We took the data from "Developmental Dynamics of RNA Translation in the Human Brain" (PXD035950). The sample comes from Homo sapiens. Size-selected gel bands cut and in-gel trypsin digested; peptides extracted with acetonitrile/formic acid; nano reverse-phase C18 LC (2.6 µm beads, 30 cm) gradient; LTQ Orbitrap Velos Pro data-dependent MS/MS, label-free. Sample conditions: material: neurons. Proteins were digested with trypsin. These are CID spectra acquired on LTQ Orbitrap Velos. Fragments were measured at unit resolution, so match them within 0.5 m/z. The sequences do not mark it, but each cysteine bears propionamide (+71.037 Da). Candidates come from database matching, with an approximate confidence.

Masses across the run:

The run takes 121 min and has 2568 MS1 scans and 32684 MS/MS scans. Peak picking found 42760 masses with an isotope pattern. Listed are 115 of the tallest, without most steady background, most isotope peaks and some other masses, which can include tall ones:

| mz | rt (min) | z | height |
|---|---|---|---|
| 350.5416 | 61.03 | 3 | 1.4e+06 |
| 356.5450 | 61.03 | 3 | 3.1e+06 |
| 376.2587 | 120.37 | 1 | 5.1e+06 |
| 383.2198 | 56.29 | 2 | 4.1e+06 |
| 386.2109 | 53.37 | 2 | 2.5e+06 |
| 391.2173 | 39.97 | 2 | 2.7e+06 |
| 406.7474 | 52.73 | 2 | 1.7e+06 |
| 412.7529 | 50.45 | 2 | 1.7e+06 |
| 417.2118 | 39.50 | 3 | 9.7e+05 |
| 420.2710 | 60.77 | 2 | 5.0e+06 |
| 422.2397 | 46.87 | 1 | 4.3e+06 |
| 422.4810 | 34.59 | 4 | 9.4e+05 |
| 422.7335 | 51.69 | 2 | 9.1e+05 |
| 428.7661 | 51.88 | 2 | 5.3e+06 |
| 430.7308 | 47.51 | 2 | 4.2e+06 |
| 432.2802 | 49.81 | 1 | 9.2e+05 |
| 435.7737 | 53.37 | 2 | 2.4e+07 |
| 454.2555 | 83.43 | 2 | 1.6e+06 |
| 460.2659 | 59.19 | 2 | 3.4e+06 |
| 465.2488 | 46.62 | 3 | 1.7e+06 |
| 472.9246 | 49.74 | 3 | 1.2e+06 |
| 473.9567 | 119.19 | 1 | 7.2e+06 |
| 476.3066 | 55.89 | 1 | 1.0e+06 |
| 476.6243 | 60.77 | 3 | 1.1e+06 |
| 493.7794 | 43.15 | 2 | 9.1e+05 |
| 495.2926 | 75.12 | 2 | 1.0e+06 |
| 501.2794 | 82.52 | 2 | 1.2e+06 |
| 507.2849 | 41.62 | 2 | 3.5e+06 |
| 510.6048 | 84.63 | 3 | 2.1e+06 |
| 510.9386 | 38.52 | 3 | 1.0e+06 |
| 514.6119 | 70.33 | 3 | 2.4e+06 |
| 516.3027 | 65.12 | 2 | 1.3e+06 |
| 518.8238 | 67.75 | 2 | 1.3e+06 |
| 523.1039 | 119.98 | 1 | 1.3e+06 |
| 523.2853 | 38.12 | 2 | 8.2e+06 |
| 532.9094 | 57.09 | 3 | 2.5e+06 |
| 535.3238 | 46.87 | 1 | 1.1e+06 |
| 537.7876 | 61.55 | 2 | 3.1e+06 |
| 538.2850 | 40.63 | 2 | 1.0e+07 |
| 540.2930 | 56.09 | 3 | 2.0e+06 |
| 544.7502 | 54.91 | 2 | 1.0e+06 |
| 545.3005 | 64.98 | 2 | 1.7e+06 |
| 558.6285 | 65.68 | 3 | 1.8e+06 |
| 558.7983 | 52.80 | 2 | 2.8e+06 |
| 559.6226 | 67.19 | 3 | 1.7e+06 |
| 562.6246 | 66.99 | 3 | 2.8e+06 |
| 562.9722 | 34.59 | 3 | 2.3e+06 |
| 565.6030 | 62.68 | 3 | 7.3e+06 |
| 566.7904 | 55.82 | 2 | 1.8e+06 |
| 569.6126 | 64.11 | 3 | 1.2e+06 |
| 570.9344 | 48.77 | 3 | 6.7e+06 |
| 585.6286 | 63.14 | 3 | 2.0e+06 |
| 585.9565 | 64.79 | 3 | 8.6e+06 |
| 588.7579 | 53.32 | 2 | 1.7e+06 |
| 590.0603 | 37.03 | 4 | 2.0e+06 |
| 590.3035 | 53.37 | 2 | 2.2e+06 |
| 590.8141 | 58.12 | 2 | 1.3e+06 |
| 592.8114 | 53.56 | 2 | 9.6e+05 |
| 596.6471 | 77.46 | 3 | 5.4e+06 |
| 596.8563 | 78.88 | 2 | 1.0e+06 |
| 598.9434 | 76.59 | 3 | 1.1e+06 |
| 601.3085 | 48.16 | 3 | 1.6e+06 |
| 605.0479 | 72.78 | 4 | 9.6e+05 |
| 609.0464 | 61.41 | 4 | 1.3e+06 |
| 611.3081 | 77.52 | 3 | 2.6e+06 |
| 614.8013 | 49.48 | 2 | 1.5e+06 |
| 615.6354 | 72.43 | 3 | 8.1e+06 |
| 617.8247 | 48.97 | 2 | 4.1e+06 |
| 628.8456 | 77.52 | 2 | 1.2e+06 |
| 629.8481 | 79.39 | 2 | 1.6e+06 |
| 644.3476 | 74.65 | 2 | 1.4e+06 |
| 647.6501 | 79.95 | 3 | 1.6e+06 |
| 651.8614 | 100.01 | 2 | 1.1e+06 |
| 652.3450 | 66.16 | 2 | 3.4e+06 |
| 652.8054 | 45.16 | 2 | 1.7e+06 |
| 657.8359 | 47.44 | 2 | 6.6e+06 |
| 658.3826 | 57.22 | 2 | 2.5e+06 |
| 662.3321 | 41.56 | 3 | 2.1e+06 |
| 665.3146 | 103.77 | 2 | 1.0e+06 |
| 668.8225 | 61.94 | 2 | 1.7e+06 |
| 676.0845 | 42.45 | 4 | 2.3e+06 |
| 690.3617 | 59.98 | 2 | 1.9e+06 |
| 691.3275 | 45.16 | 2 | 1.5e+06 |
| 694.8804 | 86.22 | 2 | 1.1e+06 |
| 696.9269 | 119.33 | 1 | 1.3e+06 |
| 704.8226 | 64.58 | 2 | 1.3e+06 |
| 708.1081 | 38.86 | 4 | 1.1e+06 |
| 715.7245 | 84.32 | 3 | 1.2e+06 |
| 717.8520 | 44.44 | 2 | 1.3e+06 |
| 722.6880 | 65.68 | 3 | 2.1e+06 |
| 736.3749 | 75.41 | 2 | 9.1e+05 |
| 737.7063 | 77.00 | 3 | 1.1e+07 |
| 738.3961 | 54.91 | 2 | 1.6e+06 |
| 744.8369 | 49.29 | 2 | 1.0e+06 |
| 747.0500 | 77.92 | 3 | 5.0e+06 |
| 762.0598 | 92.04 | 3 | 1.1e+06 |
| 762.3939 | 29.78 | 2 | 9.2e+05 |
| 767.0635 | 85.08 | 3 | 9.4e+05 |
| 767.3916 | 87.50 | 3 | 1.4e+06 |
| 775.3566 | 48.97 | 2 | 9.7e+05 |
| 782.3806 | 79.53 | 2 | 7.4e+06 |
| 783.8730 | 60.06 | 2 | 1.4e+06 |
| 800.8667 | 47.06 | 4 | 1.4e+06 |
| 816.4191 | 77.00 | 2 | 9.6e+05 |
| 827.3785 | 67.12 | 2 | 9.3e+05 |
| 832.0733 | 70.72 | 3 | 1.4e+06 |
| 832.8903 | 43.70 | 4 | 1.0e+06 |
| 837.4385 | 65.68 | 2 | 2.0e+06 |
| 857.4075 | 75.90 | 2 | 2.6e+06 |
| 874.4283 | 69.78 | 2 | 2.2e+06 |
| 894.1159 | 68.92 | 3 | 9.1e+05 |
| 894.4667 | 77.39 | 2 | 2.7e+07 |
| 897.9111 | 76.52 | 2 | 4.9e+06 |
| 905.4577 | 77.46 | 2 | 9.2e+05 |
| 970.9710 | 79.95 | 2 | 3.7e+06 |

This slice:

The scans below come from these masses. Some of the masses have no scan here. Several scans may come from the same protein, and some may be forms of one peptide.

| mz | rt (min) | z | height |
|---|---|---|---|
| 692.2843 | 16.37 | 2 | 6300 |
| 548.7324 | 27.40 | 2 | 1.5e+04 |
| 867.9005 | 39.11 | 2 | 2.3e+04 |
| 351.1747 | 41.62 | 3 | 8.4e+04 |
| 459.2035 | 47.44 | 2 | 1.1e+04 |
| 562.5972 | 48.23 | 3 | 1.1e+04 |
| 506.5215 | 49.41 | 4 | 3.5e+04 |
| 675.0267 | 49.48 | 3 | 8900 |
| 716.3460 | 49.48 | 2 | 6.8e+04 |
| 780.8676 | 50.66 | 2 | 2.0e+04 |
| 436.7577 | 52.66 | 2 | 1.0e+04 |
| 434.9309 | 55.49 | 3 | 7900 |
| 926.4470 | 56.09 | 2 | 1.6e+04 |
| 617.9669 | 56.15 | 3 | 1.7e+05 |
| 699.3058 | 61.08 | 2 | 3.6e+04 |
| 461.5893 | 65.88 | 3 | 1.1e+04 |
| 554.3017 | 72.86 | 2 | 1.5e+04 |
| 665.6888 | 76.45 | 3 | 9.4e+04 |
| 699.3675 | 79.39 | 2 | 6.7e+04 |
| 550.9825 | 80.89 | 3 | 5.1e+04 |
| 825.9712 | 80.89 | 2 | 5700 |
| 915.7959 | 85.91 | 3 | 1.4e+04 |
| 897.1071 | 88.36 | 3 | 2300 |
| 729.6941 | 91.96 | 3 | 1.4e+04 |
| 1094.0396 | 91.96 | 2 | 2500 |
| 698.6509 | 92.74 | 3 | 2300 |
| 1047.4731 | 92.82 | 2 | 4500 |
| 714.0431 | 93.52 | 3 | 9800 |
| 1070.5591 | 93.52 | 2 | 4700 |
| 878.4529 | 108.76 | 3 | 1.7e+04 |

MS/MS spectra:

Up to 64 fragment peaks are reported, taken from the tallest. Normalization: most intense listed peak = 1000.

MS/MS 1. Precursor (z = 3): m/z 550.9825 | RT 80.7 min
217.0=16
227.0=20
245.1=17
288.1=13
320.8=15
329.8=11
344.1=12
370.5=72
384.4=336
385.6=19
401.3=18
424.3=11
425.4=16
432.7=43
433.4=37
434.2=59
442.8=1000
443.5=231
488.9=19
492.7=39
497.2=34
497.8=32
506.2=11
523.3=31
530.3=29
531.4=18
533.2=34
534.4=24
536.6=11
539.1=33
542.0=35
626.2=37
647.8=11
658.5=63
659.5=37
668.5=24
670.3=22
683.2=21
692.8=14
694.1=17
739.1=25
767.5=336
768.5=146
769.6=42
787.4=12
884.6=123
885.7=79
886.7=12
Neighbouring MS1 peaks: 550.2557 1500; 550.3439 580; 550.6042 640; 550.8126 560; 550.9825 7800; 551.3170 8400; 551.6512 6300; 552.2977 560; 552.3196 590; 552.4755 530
ID: GPLRPFVPEQELLR (confidence 99%)
What each peak is: y4 = 530.3, y5 = 658.5, y7 = 884.6, y7++ = 442.8, b6 = 668.5, b7 = 767.5, b7++ = 384.4, b11++ = 626.2, b13++ = 739.1, b7 isotope = 768.5, y7 isotope = 885.7

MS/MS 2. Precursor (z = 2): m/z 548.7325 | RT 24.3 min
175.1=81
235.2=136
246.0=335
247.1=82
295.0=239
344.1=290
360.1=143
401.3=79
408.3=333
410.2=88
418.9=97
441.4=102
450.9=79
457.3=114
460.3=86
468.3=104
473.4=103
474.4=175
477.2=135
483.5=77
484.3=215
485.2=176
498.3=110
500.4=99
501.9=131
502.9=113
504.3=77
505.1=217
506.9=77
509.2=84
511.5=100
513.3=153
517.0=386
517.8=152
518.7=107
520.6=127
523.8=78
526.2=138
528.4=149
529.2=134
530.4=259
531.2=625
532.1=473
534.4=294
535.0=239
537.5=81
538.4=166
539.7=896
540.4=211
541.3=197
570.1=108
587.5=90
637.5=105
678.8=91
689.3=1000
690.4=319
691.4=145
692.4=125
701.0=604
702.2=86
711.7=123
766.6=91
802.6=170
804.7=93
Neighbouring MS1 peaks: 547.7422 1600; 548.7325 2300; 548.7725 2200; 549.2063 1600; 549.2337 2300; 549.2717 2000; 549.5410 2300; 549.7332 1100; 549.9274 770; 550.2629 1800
ID: M[+15.9949]M[+15.9949]IPDCQR (confidence 98%)
What each peak is: y1 = 175.1, y3 = 477.2, y5 = 689.3, y6 = 802.6, b2 = 295.0, b3 = 408.3, b4 = 505.1, precursor-H2O++ = 539.7, y5 isotope = 690.4

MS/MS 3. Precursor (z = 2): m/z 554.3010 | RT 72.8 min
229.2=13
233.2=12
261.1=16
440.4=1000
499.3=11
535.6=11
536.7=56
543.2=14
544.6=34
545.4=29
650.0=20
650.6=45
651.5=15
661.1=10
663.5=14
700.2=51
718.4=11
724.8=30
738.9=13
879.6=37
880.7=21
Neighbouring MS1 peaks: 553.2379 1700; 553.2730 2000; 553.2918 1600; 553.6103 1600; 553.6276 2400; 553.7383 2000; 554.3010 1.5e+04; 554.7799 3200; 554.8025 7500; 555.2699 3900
ID: VEPPWPLNR (confidence 25%)
What each peak is: y7 = 879.6, y7++ = 440.4, y7 isotope = 880.7

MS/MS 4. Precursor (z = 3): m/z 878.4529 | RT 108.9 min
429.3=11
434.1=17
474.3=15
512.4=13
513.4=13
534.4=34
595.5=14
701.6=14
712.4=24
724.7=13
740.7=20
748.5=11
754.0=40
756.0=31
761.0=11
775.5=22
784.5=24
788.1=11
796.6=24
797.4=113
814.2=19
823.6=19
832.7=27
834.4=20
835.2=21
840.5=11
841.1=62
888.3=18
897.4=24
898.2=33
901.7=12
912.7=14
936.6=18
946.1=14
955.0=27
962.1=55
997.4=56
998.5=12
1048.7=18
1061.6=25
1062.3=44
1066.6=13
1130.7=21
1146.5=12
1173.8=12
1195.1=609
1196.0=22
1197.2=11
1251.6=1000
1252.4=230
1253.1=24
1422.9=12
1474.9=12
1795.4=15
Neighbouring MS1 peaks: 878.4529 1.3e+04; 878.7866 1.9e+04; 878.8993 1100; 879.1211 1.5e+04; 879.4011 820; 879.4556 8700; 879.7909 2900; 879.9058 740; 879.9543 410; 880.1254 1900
ID: KLEDQLQGGQLEEVILQAEHELN (confidence 99%)
What each peak is: y22++ = 1253.1, b14++ = 784.5, b15++ = 841.1, b16++ = 897.4, b18++ = 997.4, b19++ = 1061.6, b20+++ = 754.0, b21++ = 1195.1, b22++ = 1251.6, b14-H2O++ = 775.5

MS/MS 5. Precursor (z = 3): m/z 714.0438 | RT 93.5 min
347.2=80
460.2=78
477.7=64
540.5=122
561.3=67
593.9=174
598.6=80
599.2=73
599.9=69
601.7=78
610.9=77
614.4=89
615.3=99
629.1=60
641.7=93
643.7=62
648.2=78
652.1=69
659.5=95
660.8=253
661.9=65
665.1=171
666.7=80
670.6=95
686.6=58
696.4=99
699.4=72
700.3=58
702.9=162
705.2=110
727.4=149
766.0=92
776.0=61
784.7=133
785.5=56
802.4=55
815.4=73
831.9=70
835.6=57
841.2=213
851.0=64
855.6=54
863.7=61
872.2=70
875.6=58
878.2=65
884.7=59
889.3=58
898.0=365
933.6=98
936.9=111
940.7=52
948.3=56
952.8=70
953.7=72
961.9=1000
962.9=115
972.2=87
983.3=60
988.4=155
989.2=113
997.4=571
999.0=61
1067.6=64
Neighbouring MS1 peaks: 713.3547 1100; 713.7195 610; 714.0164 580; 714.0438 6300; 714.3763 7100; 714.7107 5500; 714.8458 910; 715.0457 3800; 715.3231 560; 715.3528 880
Relative to scan 4, this peptide measures about 493.23 Da lighter. Recurring here: scan 4's b14++, b15++ and b18++.
ID: KLEDQLQGGQLEEVILQAE (confidence 99%)
What each peak is: y3 = 347.2, y4 = 460.2, b5 = 614.4, b6 = 727.4, b7 = 855.6, b12++ = 670.6, b14++ = 784.7, b15++ = 841.2, b17++ = 961.9, b18++ = 997.4, b10-H2O++ = 540.5

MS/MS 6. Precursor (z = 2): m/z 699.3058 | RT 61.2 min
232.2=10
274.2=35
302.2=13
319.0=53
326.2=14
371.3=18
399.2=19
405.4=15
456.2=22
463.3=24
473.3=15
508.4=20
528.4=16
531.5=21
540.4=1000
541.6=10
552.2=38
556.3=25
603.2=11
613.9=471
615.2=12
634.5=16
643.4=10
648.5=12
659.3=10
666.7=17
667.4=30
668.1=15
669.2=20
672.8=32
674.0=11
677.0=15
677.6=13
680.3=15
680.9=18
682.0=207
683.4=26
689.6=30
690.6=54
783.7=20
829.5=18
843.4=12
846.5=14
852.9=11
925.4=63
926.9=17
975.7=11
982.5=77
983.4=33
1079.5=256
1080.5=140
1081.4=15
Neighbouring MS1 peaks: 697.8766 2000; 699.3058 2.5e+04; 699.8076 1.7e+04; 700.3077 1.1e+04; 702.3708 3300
ID: no reliable match

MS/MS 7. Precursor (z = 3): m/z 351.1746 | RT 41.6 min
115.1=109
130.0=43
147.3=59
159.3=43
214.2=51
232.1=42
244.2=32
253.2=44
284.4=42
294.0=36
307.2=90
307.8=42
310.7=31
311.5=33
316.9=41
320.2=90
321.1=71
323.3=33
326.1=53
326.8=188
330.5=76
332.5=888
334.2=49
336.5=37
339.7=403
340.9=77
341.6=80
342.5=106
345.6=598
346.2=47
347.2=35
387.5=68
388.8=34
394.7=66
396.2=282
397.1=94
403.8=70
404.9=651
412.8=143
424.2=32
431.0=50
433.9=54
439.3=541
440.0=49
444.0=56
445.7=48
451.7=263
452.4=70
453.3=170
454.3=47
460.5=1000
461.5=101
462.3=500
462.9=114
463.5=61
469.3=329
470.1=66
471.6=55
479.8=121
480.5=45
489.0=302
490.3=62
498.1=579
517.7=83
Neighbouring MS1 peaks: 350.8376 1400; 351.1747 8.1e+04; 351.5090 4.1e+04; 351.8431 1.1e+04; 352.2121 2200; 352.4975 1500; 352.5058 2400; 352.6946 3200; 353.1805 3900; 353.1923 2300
ID: MNQESTTIK (confidence 50%)
What each peak is: y4 = 462.3, y6++ = 339.7, y8++ = 460.5, b8++ = 453.3, precursor-H2O+++ = 345.6

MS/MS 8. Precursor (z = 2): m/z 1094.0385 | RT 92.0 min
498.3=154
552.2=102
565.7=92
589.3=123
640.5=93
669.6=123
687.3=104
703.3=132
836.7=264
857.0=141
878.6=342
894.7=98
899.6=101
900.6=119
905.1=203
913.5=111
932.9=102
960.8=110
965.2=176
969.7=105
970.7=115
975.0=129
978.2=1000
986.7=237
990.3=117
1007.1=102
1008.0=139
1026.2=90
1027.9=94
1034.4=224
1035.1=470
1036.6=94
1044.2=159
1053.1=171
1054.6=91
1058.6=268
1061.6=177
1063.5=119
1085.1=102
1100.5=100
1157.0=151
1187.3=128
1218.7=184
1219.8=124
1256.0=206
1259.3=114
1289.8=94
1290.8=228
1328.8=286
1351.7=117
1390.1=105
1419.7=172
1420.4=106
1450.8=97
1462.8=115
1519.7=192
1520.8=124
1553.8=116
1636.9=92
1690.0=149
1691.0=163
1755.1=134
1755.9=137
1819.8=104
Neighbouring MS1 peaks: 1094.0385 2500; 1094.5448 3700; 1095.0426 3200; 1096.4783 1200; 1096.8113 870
ID: TPAVEGLTEAEEEELRAELT (confidence 99%)
What each peak is: y5 = 589.3, y8 = 960.8, y10 = 1218.7, y11 = 1289.8, y13 = 1519.7, y15 = 1690.0, b5 = 498.3, b10 = 969.7, b16 = 1755.1, b18++ = 978.2, a7 = 640.5, precursor-H2O++ = 1085.1, y10 isotope = 1219.8, y13 isotope = 1520.8, y15 isotope = 1691.0, b16 isotope = 1755.9

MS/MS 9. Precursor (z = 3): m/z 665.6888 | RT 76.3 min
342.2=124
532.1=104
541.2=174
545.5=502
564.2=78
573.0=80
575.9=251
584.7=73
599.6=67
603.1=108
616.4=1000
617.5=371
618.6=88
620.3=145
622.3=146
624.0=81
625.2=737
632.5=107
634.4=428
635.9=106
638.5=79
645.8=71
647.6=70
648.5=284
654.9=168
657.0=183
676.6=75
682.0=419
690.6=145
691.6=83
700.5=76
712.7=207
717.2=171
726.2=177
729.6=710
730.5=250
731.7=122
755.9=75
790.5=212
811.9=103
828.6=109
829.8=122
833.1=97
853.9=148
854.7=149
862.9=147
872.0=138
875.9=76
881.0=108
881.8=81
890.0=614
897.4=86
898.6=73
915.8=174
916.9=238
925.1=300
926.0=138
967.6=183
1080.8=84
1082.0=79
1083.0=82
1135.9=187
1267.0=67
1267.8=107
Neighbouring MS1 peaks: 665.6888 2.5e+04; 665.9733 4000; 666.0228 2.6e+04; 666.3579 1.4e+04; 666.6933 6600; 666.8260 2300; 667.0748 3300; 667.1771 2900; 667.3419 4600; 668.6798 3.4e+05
ID: GTLSDEHAGVISVLAQQAAK (confidence 99%)
What each peak is: y5 = 545.5, y6 = 616.4, y7 = 729.6, y8 = 828.6, y9 = 915.8, y17++ = 862.9, b10 = 967.6, b11 = 1080.8, b11++ = 541.2, b14++ = 690.6, b15++ = 726.2, b19++ = 925.1, y6-NH3 = 599.6, b11-H2O++ = 532.1, b13-H2O++ = 625.2, b15-H2O++ = 717.2, y6 isotope = 617.5, y7 isotope = 730.5

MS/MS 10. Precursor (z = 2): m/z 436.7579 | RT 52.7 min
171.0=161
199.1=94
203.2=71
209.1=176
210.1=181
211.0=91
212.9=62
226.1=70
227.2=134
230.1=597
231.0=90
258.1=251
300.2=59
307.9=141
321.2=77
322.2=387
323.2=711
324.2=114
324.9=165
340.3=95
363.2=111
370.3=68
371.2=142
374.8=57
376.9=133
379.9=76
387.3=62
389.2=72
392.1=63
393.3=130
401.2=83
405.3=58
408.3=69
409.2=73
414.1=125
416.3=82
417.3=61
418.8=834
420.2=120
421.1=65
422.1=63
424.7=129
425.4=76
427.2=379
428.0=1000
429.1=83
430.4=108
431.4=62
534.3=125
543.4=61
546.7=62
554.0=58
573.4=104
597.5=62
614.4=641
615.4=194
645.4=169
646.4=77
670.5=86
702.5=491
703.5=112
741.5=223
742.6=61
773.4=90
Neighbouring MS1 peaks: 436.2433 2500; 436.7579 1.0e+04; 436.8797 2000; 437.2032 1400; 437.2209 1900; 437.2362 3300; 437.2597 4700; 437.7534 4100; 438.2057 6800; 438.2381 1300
ID: VAEKLEAL (confidence 98%)
What each peak is: y2 = 203.2, y5 = 573.4, y6 = 702.5, y7 = 773.4, y7++ = 387.3, b2 = 171.0, b3 = 300.2, b6 = 670.5, b7 = 741.5, precursor-H2O++ = 428.0, y6 isotope = 703.5, b7 isotope = 742.6

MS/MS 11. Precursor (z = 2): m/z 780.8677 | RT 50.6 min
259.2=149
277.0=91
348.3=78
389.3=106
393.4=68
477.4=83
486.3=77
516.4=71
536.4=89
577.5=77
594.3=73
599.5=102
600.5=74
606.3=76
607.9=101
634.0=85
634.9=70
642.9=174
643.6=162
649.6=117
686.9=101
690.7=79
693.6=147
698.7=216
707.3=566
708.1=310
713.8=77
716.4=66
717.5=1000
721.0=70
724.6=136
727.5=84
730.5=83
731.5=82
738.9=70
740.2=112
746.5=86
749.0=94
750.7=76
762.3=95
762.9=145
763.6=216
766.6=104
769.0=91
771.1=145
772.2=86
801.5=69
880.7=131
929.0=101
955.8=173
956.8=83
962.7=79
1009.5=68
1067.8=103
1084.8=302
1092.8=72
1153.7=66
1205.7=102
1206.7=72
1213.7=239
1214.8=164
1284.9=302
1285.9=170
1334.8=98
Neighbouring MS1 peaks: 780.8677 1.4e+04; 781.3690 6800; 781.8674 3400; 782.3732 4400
ID: ILENEKDLEEAEE (confidence 99%)
What each peak is: y3 = 348.3, y4 = 477.4, y5 = 606.3, y8 = 962.7, y10 = 1205.7, y11 = 1334.8, y12++ = 724.6, b5 = 599.5, b6 = 727.5, b8 = 955.8, b9 = 1084.8, b10 = 1213.7, b11 = 1284.9, b12++ = 707.3, b9-NH3 = 1067.8, b8 isotope = 956.8, y10 isotope = 1206.7, b10 isotope = 1214.8, b11 isotope = 1285.9

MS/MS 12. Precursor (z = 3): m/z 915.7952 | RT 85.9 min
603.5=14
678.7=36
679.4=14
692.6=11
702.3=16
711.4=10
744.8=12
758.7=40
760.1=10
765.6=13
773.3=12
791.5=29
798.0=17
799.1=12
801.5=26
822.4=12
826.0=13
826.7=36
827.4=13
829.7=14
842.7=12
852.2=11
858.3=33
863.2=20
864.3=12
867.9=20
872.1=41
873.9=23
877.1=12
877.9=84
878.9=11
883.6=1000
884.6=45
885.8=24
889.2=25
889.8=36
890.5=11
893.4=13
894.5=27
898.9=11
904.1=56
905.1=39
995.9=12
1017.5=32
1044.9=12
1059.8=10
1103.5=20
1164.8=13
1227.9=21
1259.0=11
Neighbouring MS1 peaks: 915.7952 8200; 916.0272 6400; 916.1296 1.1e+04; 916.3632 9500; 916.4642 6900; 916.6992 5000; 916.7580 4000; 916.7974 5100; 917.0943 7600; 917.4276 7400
ID: SSSLGNS[+79.9663]PERGPLRPFVPEQELLR (confidence 20%); else S[+79.9663]SSLGNSPERGPLRPFVPEQELLR (confidence 20%); else SS[+79.9663]SLGNSPERGPLRPFVPEQELLR (confidence 15%); else SSS[+79.9663]LGNSPERGPLRPFVPEQELLR (confidence 10%)
The doubt is over which residue is modified.
What each peak is, taking the likeliest candidate: y15++ = 904.1, precursor-H3PO4+++ = 883.6

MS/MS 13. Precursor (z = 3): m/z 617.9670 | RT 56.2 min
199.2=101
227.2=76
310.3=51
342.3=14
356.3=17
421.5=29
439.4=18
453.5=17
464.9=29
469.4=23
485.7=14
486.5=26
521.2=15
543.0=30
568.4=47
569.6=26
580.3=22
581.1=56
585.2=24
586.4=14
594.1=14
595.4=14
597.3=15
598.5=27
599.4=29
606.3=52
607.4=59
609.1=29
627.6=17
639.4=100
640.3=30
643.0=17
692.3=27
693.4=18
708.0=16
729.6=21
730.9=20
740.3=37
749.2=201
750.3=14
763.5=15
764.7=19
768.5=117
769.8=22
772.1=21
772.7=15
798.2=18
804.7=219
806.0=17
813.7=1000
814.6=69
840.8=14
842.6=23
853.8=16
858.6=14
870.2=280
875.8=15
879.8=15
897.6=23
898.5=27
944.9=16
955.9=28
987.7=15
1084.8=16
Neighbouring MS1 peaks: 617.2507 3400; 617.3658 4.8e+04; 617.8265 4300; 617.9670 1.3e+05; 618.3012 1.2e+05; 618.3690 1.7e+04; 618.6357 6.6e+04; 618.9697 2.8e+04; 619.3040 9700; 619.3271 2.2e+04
Relative to scan 11, the neutral mass is about 291.16 Da heavier. The peaks in common include that scan's b5. Shifted by that mass, divided by the ion's charge: scan 11's y3 to 639.4 (y5 here), y4 to 768.5 (y6 here), y5 to 897.6 (y7 here), y12++ to 870.2 (y14++ here).
ID: ILENEKDLEEAEEYK (confidence 99%)
What each peak is: y2 = 310.3, y4 = 568.4, y5 = 639.4, y6 = 768.5, y7 = 897.6, y12++ = 749.2, y13++ = 813.7, y14++ = 870.2, b2 = 227.2, b5 = 599.4, b7 = 842.6, b10++ = 607.4, b13++ = 772.1, y13-H2O++ = 804.7, b8-H2O++ = 469.4, b10-H2O++ = 598.5, a2 = 199.2, y5 isotope = 640.3

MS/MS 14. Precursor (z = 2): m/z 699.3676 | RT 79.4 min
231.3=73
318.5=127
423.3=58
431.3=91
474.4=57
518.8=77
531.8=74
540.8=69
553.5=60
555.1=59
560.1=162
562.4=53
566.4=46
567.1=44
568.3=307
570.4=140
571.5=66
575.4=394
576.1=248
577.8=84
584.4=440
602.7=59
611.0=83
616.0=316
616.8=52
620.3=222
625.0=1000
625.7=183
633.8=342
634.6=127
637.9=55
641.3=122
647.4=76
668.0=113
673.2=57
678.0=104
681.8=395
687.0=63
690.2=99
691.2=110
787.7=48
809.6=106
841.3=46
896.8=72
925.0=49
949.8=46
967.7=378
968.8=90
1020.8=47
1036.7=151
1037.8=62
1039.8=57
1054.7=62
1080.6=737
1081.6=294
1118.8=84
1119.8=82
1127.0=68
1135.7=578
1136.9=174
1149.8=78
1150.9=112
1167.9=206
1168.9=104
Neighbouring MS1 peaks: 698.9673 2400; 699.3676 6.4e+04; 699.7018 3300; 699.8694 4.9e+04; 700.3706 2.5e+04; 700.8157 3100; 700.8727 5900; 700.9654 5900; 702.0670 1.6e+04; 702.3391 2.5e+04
Against scan 9, the neutral mass is about 597.32 Da lighter. The peaks in common include scan 9's b10 and b11. Shifted by that mass: that scan's y8 to 231.3 (y2 here), y9 to 318.5 (y3 here).
ID: GTLSDEHAGVISVL (confidence 99%)
What each peak is: y2 = 231.3, y3 = 318.5, y4 = 431.3, y10 = 1039.8, b5 = 474.4, b10 = 967.7, b11 = 1080.6, b12 = 1167.9, b12++ = 584.4, b10-H2O = 949.8, b12-H2O = 1149.8, a6 or b12-H2O++ = 575.4, b10 isotope = 968.8, b11 isotope = 1081.6, b12 isotope = 1168.9

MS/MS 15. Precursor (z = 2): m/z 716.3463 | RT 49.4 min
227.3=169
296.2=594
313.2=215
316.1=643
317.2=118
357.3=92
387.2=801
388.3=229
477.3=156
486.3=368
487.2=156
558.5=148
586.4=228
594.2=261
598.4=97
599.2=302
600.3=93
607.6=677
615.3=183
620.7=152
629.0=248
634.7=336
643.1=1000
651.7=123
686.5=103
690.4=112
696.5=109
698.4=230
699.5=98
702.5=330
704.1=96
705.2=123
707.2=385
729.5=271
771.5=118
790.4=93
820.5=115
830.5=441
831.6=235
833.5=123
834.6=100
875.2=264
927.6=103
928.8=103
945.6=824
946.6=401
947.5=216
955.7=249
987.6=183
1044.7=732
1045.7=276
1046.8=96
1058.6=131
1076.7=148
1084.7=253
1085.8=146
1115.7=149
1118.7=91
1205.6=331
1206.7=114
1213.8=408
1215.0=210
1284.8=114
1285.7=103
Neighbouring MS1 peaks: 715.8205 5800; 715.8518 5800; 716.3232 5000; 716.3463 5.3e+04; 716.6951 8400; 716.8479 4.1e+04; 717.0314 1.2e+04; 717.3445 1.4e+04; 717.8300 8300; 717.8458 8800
Relative to scan 11, the neutral mass is about 129.04 Da lighter. The peaks in common include that scan's b8, b9, b10 and b11. Shifted by that mass, divided by the ion's charge: scan 11's b12++ to 643.1 (b11++ here), y5 to 477.3 (y4 here), y8 to 833.5 (y7 here), y10 to 1076.7 (y9 here), y11 to 1205.6 (y10 here).
ID: ILENEKDLEEAE (confidence 99%)
What each peak is: y4 = 477.3, y7 = 833.5, y9 = 1076.7, y10 = 1205.6, b2 = 227.3, b8 = 955.7, b9 = 1084.7, b10 = 1213.8, b10++ = 607.6, b11 = 1284.8, b11++ = 643.1, y9-H2O = 1058.6, a8 = 927.6, precursor-H2O++ = 707.2, b9 isotope = 1085.8, y10 isotope = 1206.7, b10 isotope = 1215.0, b11 isotope = 1285.7

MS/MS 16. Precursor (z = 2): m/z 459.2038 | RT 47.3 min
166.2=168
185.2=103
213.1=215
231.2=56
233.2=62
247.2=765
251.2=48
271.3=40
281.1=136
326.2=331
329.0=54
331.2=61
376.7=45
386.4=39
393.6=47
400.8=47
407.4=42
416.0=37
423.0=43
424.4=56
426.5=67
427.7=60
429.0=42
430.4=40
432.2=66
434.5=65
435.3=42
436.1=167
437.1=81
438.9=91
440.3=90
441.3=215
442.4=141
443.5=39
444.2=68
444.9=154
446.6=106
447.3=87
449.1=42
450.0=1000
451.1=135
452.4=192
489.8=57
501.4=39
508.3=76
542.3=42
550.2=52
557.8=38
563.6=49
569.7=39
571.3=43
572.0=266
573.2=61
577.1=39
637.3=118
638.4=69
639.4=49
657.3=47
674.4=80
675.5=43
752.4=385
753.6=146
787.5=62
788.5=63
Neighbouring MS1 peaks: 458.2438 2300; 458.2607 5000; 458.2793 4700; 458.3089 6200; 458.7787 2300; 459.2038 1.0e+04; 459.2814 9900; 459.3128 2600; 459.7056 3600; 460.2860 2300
ID: VHVGDEDF (confidence 90%)
What each peak is: y1 = 166.2, y2 = 281.1, b5 = 508.3, b6 = 637.3, b7 = 752.4, precursor-H2O++ = 450.0, b7 isotope = 753.6

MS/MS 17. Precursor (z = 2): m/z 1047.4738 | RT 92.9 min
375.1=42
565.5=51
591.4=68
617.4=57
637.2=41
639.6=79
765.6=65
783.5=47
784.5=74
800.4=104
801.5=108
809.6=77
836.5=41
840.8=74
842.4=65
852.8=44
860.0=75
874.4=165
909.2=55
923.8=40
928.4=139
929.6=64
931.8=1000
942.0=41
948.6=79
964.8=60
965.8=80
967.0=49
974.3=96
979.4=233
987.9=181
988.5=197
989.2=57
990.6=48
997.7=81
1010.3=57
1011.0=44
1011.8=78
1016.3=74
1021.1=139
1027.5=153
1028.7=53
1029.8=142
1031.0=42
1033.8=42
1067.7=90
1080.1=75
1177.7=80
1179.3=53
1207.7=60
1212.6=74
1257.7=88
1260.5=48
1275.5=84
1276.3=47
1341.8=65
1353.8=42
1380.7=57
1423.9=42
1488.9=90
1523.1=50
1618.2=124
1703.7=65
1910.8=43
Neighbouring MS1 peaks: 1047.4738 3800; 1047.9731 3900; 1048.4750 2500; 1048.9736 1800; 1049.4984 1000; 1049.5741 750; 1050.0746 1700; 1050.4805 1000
ID: NYIM[+15.9949]DFQVGKEFEEDLT (confidence 99%)
What each peak is: y9 = 1067.7, y14 = 1703.7, y14++ = 852.8, y15++ = 909.2, y16++ = 990.6, b6 = 800.4, b7 = 928.4, b8 = 1027.5, b10 = 1212.6, b11 = 1341.8, b12 = 1488.9, b15++ = 931.8, y12-H2O = 1423.9, b6-NH3 = 783.5

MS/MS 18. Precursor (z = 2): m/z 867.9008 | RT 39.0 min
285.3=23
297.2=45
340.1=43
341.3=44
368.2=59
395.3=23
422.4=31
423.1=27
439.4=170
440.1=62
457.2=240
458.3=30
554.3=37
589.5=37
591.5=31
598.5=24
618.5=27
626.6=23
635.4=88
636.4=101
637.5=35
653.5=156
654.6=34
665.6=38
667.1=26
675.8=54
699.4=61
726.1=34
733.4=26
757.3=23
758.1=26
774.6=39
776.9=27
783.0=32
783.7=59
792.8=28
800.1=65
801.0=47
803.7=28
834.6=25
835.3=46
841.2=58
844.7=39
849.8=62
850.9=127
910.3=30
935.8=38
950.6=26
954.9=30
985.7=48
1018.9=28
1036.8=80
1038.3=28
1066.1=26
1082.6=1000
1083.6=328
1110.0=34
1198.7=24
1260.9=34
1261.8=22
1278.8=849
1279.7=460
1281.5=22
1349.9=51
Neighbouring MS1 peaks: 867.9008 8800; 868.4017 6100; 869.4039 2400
ID: AVNTAPVPGQTPHDESD (confidence 99%)
What each peak is: y6 = 699.4, y9 = 985.7, y10 = 1082.6, y12 = 1278.8, b3 = 285.3, b5 = 457.2, b6 = 554.3, b7 = 653.5, b10 = 935.8, b11 = 1036.8, b4-H2O = 368.2, b5-H2O = 439.4, b7-H2O = 635.4, b7-NH3 = 636.4, b5 isotope = 458.3, b7-NH3 isotope = 637.5, b7 isotope = 654.6, y10 isotope = 1083.6, y12 isotope = 1279.7

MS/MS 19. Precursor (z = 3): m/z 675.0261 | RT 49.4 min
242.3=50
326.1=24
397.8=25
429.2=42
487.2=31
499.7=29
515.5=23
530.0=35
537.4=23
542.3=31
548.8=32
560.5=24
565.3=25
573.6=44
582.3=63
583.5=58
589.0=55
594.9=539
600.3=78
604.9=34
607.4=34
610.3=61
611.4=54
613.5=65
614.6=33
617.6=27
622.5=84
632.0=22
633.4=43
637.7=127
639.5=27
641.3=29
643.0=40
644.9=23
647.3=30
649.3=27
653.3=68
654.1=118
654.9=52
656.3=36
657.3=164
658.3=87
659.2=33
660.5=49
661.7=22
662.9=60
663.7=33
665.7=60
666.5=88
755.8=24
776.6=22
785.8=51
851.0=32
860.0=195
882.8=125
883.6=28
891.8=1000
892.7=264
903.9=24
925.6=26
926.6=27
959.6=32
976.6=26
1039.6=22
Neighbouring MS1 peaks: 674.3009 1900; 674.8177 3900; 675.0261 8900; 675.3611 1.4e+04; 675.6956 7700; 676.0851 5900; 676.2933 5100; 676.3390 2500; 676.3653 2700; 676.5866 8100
ID: LKPDKEIVQDGDHM[+15.9949]IIR (confidence 95%)
What each peak is: y10++ = 600.3, y11++ = 657.3, y15++ = 891.8, y15+++ = 594.9, y16+++ = 637.7, b2 = 242.3, b5 = 582.3, y15-H2O++ or y15-NH3++ = 882.8

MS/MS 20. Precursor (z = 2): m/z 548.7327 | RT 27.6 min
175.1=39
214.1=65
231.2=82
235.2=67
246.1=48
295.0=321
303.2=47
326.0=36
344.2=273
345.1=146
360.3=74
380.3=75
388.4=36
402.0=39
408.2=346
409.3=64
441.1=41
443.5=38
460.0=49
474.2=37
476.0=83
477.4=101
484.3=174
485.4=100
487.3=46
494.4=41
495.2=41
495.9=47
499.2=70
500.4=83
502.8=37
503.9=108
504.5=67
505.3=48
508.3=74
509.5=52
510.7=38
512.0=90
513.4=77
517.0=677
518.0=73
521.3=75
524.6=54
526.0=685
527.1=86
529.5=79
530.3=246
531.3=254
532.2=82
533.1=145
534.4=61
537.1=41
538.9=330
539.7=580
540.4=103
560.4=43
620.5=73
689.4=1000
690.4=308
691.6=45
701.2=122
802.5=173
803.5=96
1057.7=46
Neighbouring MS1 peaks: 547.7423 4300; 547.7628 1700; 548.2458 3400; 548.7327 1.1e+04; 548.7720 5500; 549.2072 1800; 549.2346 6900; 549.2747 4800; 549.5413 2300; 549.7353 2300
The same precursor as scan 2, but 3 min later. The peaks in common include that scan's b2, b3, b4, y1, y3, y5 and y6.
ID: M[+15.9949]M[+15.9949]IPDCQR (confidence 99%)
What each peak is: y1 = 175.1, y2 = 303.2, y3 = 477.4, y5 = 689.4, y6 = 802.5, y6++ = 402.0, b2 = 295.0, b3 = 408.2, b4 = 505.3, b5 = 620.5, b4-H2O = 487.3, a3 = 380.3, precursor-H2O++ = 539.7, b3 isotope = 409.3, y5 isotope = 690.4, y6 isotope = 803.5

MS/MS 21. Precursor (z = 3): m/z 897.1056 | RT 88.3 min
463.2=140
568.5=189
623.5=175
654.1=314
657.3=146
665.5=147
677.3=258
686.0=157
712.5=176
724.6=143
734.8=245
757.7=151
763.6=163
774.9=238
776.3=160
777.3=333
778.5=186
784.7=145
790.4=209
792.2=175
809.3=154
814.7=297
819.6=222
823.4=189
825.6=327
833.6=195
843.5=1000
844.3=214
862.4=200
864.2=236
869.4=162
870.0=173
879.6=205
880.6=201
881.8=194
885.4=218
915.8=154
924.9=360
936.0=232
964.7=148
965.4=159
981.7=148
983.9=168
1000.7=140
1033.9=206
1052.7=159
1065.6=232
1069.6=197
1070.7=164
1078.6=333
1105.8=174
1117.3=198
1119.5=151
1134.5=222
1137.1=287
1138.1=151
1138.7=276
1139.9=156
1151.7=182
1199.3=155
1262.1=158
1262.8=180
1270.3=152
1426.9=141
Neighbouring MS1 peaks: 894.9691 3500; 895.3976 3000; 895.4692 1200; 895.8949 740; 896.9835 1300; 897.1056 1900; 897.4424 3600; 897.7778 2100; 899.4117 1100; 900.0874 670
ID: LTSDPTDIPVVCLESDNGNIM[+15.9949]IQK (confidence 90%)
What each peak is: y7 = 819.6, y10++ = 568.5, y13++ = 776.3, y20++ = 1137.1, b8 = 843.5, b11 = 1138.7, b12++ = 657.3, b17++ = 936.0, b18++ = 964.7, b21++ = 1151.7, b7-H2O = 712.5, b22-H2O++ = 1199.3, b8-H2O or y14++ = 825.6, b11 isotope = 1139.9

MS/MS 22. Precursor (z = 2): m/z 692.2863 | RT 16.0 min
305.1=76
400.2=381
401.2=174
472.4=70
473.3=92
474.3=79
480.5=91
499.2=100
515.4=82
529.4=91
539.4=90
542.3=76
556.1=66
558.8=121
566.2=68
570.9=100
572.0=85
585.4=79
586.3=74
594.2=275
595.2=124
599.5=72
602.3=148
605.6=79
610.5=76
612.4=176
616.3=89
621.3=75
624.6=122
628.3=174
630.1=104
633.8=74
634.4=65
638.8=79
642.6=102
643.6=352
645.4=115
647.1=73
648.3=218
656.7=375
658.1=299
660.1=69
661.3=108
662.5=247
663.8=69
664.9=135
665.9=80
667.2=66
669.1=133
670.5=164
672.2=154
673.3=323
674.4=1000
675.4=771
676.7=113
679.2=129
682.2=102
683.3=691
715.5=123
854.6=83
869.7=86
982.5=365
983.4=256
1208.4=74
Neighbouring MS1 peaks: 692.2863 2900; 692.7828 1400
ID: no confident match

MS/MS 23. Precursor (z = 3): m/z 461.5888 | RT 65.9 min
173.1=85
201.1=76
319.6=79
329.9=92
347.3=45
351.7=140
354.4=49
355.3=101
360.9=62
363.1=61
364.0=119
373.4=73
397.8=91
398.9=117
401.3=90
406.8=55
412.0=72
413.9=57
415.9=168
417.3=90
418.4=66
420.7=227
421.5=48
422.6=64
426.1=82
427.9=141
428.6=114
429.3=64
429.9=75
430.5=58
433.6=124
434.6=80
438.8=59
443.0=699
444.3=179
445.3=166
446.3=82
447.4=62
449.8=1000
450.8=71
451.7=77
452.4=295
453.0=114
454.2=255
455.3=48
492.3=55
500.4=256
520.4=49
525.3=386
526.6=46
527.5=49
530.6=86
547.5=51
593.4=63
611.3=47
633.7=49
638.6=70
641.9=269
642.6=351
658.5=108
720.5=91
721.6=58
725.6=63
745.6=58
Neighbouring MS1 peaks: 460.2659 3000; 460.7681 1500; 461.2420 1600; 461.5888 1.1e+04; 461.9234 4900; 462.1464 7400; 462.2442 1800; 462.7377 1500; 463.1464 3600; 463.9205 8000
ID: TKLDLSSLAYSGK (confidence 95%)
What each peak is: y4 = 454.2, y5 = 525.3, y8++ = 406.8, b6 = 658.5, b6++ = 329.9, b7 = 745.6, b7++ = 373.4, b8++ = 429.9, y4 isotope = 455.3

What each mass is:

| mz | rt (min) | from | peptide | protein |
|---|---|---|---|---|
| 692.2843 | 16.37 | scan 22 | not assigned | - |
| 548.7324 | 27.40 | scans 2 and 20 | M[+15.9949]M[+15.9949]IPDCQR | TBCA |
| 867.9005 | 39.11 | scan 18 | AVNTAPVPGQTPHDESD | SYT7 |
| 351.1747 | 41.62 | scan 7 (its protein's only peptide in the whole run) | MNQESTTIK (uncertain) | ARHGAP18, if the peptide is right (rests on one peptide) |
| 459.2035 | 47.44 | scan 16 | VHVGDEDF | CSTB |
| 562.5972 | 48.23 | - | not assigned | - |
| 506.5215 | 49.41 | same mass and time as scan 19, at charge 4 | LKPDKEIVQDGDHM[+15.9949]IIR | RBP1 |
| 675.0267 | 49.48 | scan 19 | LKPDKEIVQDGDHM[+15.9949]IIR | RBP1 |
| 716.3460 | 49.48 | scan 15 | ILENEKDLEEAE | TBCA |
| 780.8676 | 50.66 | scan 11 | ILENEKDLEEAEE | TBCA |
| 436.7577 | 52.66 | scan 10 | VAEKLEAL | RANBP1 |
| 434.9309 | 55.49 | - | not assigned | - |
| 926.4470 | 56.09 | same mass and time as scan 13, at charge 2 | ILENEKDLEEAEEYK | TBCA |
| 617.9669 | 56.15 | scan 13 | ILENEKDLEEAEEYK | TBCA |
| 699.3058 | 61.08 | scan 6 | not assigned | - |
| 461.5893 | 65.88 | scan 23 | TKLDLSSLAYSGK | FXN |
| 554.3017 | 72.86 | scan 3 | VEPPWPLNR (only a guess) | ATAT1, if the peptide is right |
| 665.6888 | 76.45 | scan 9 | GTLSDEHAGVISVLAQQAAK | LAMTOR5 |
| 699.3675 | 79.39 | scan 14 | GTLSDEHAGVISVL | LAMTOR5 |
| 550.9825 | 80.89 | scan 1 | GPLRPFVPEQELLR | ATAT1 |
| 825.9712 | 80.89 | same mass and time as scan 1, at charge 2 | GPLRPFVPEQELLR | ATAT1 |
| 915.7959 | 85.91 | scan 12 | SSSLGNS[+79.9663]PERGPLRPFVPEQELLR (only a guess) | ATAT1, if the peptide is right |
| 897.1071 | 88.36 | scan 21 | LTSDPTDIPVVCLESDNGNIM[+15.9949]IQK | LAMTOR5 |
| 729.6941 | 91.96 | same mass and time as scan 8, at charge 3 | TPAVEGLTEAEEEELRAELT | TPD52L2 |
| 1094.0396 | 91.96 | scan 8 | TPAVEGLTEAEEEELRAELT | TPD52L2 |
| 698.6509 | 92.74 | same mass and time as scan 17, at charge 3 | NYIM[+15.9949]DFQVGKEFEEDLT | RBP1 |
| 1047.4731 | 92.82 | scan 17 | NYIM[+15.9949]DFQVGKEFEEDLT | RBP1 |
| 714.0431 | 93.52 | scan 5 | KLEDQLQGGQLEEVILQAE | NDUFA5 |
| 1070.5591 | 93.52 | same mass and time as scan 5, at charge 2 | KLEDQLQGGQLEEVILQAE | NDUFA5 |
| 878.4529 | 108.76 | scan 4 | KLEDQLQGGQLEEVILQAEHELN | NDUFA5 |

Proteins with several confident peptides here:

- Scans 2, 11, 13, 15 and 20: 4 peptides of Tubulin-specific chaperone A (TBCA, O75347). These scans cover residues 62-69 and 81-95 of its 108 residues.
- Scans 4 and 5: 2 peptides of NADH dehydrogenase [ubiquinone] 1 alpha subcomplex subunit 5 (NDUFA5, Q16718). These scans cover residues 67-89 of its 116 residues.
- Scans 9, 14 and 21: 3 peptides of Ragulator complex protein LAMTOR5 (LAMTOR5, O43504). These scans cover residues 35-78 of its 91 residues.
- Scans 17 and 19: 2 peptides of Retinol-binding protein 1 (RBP1, P09455). These scans cover residues 37-53 and 60-76 of its 135 residues.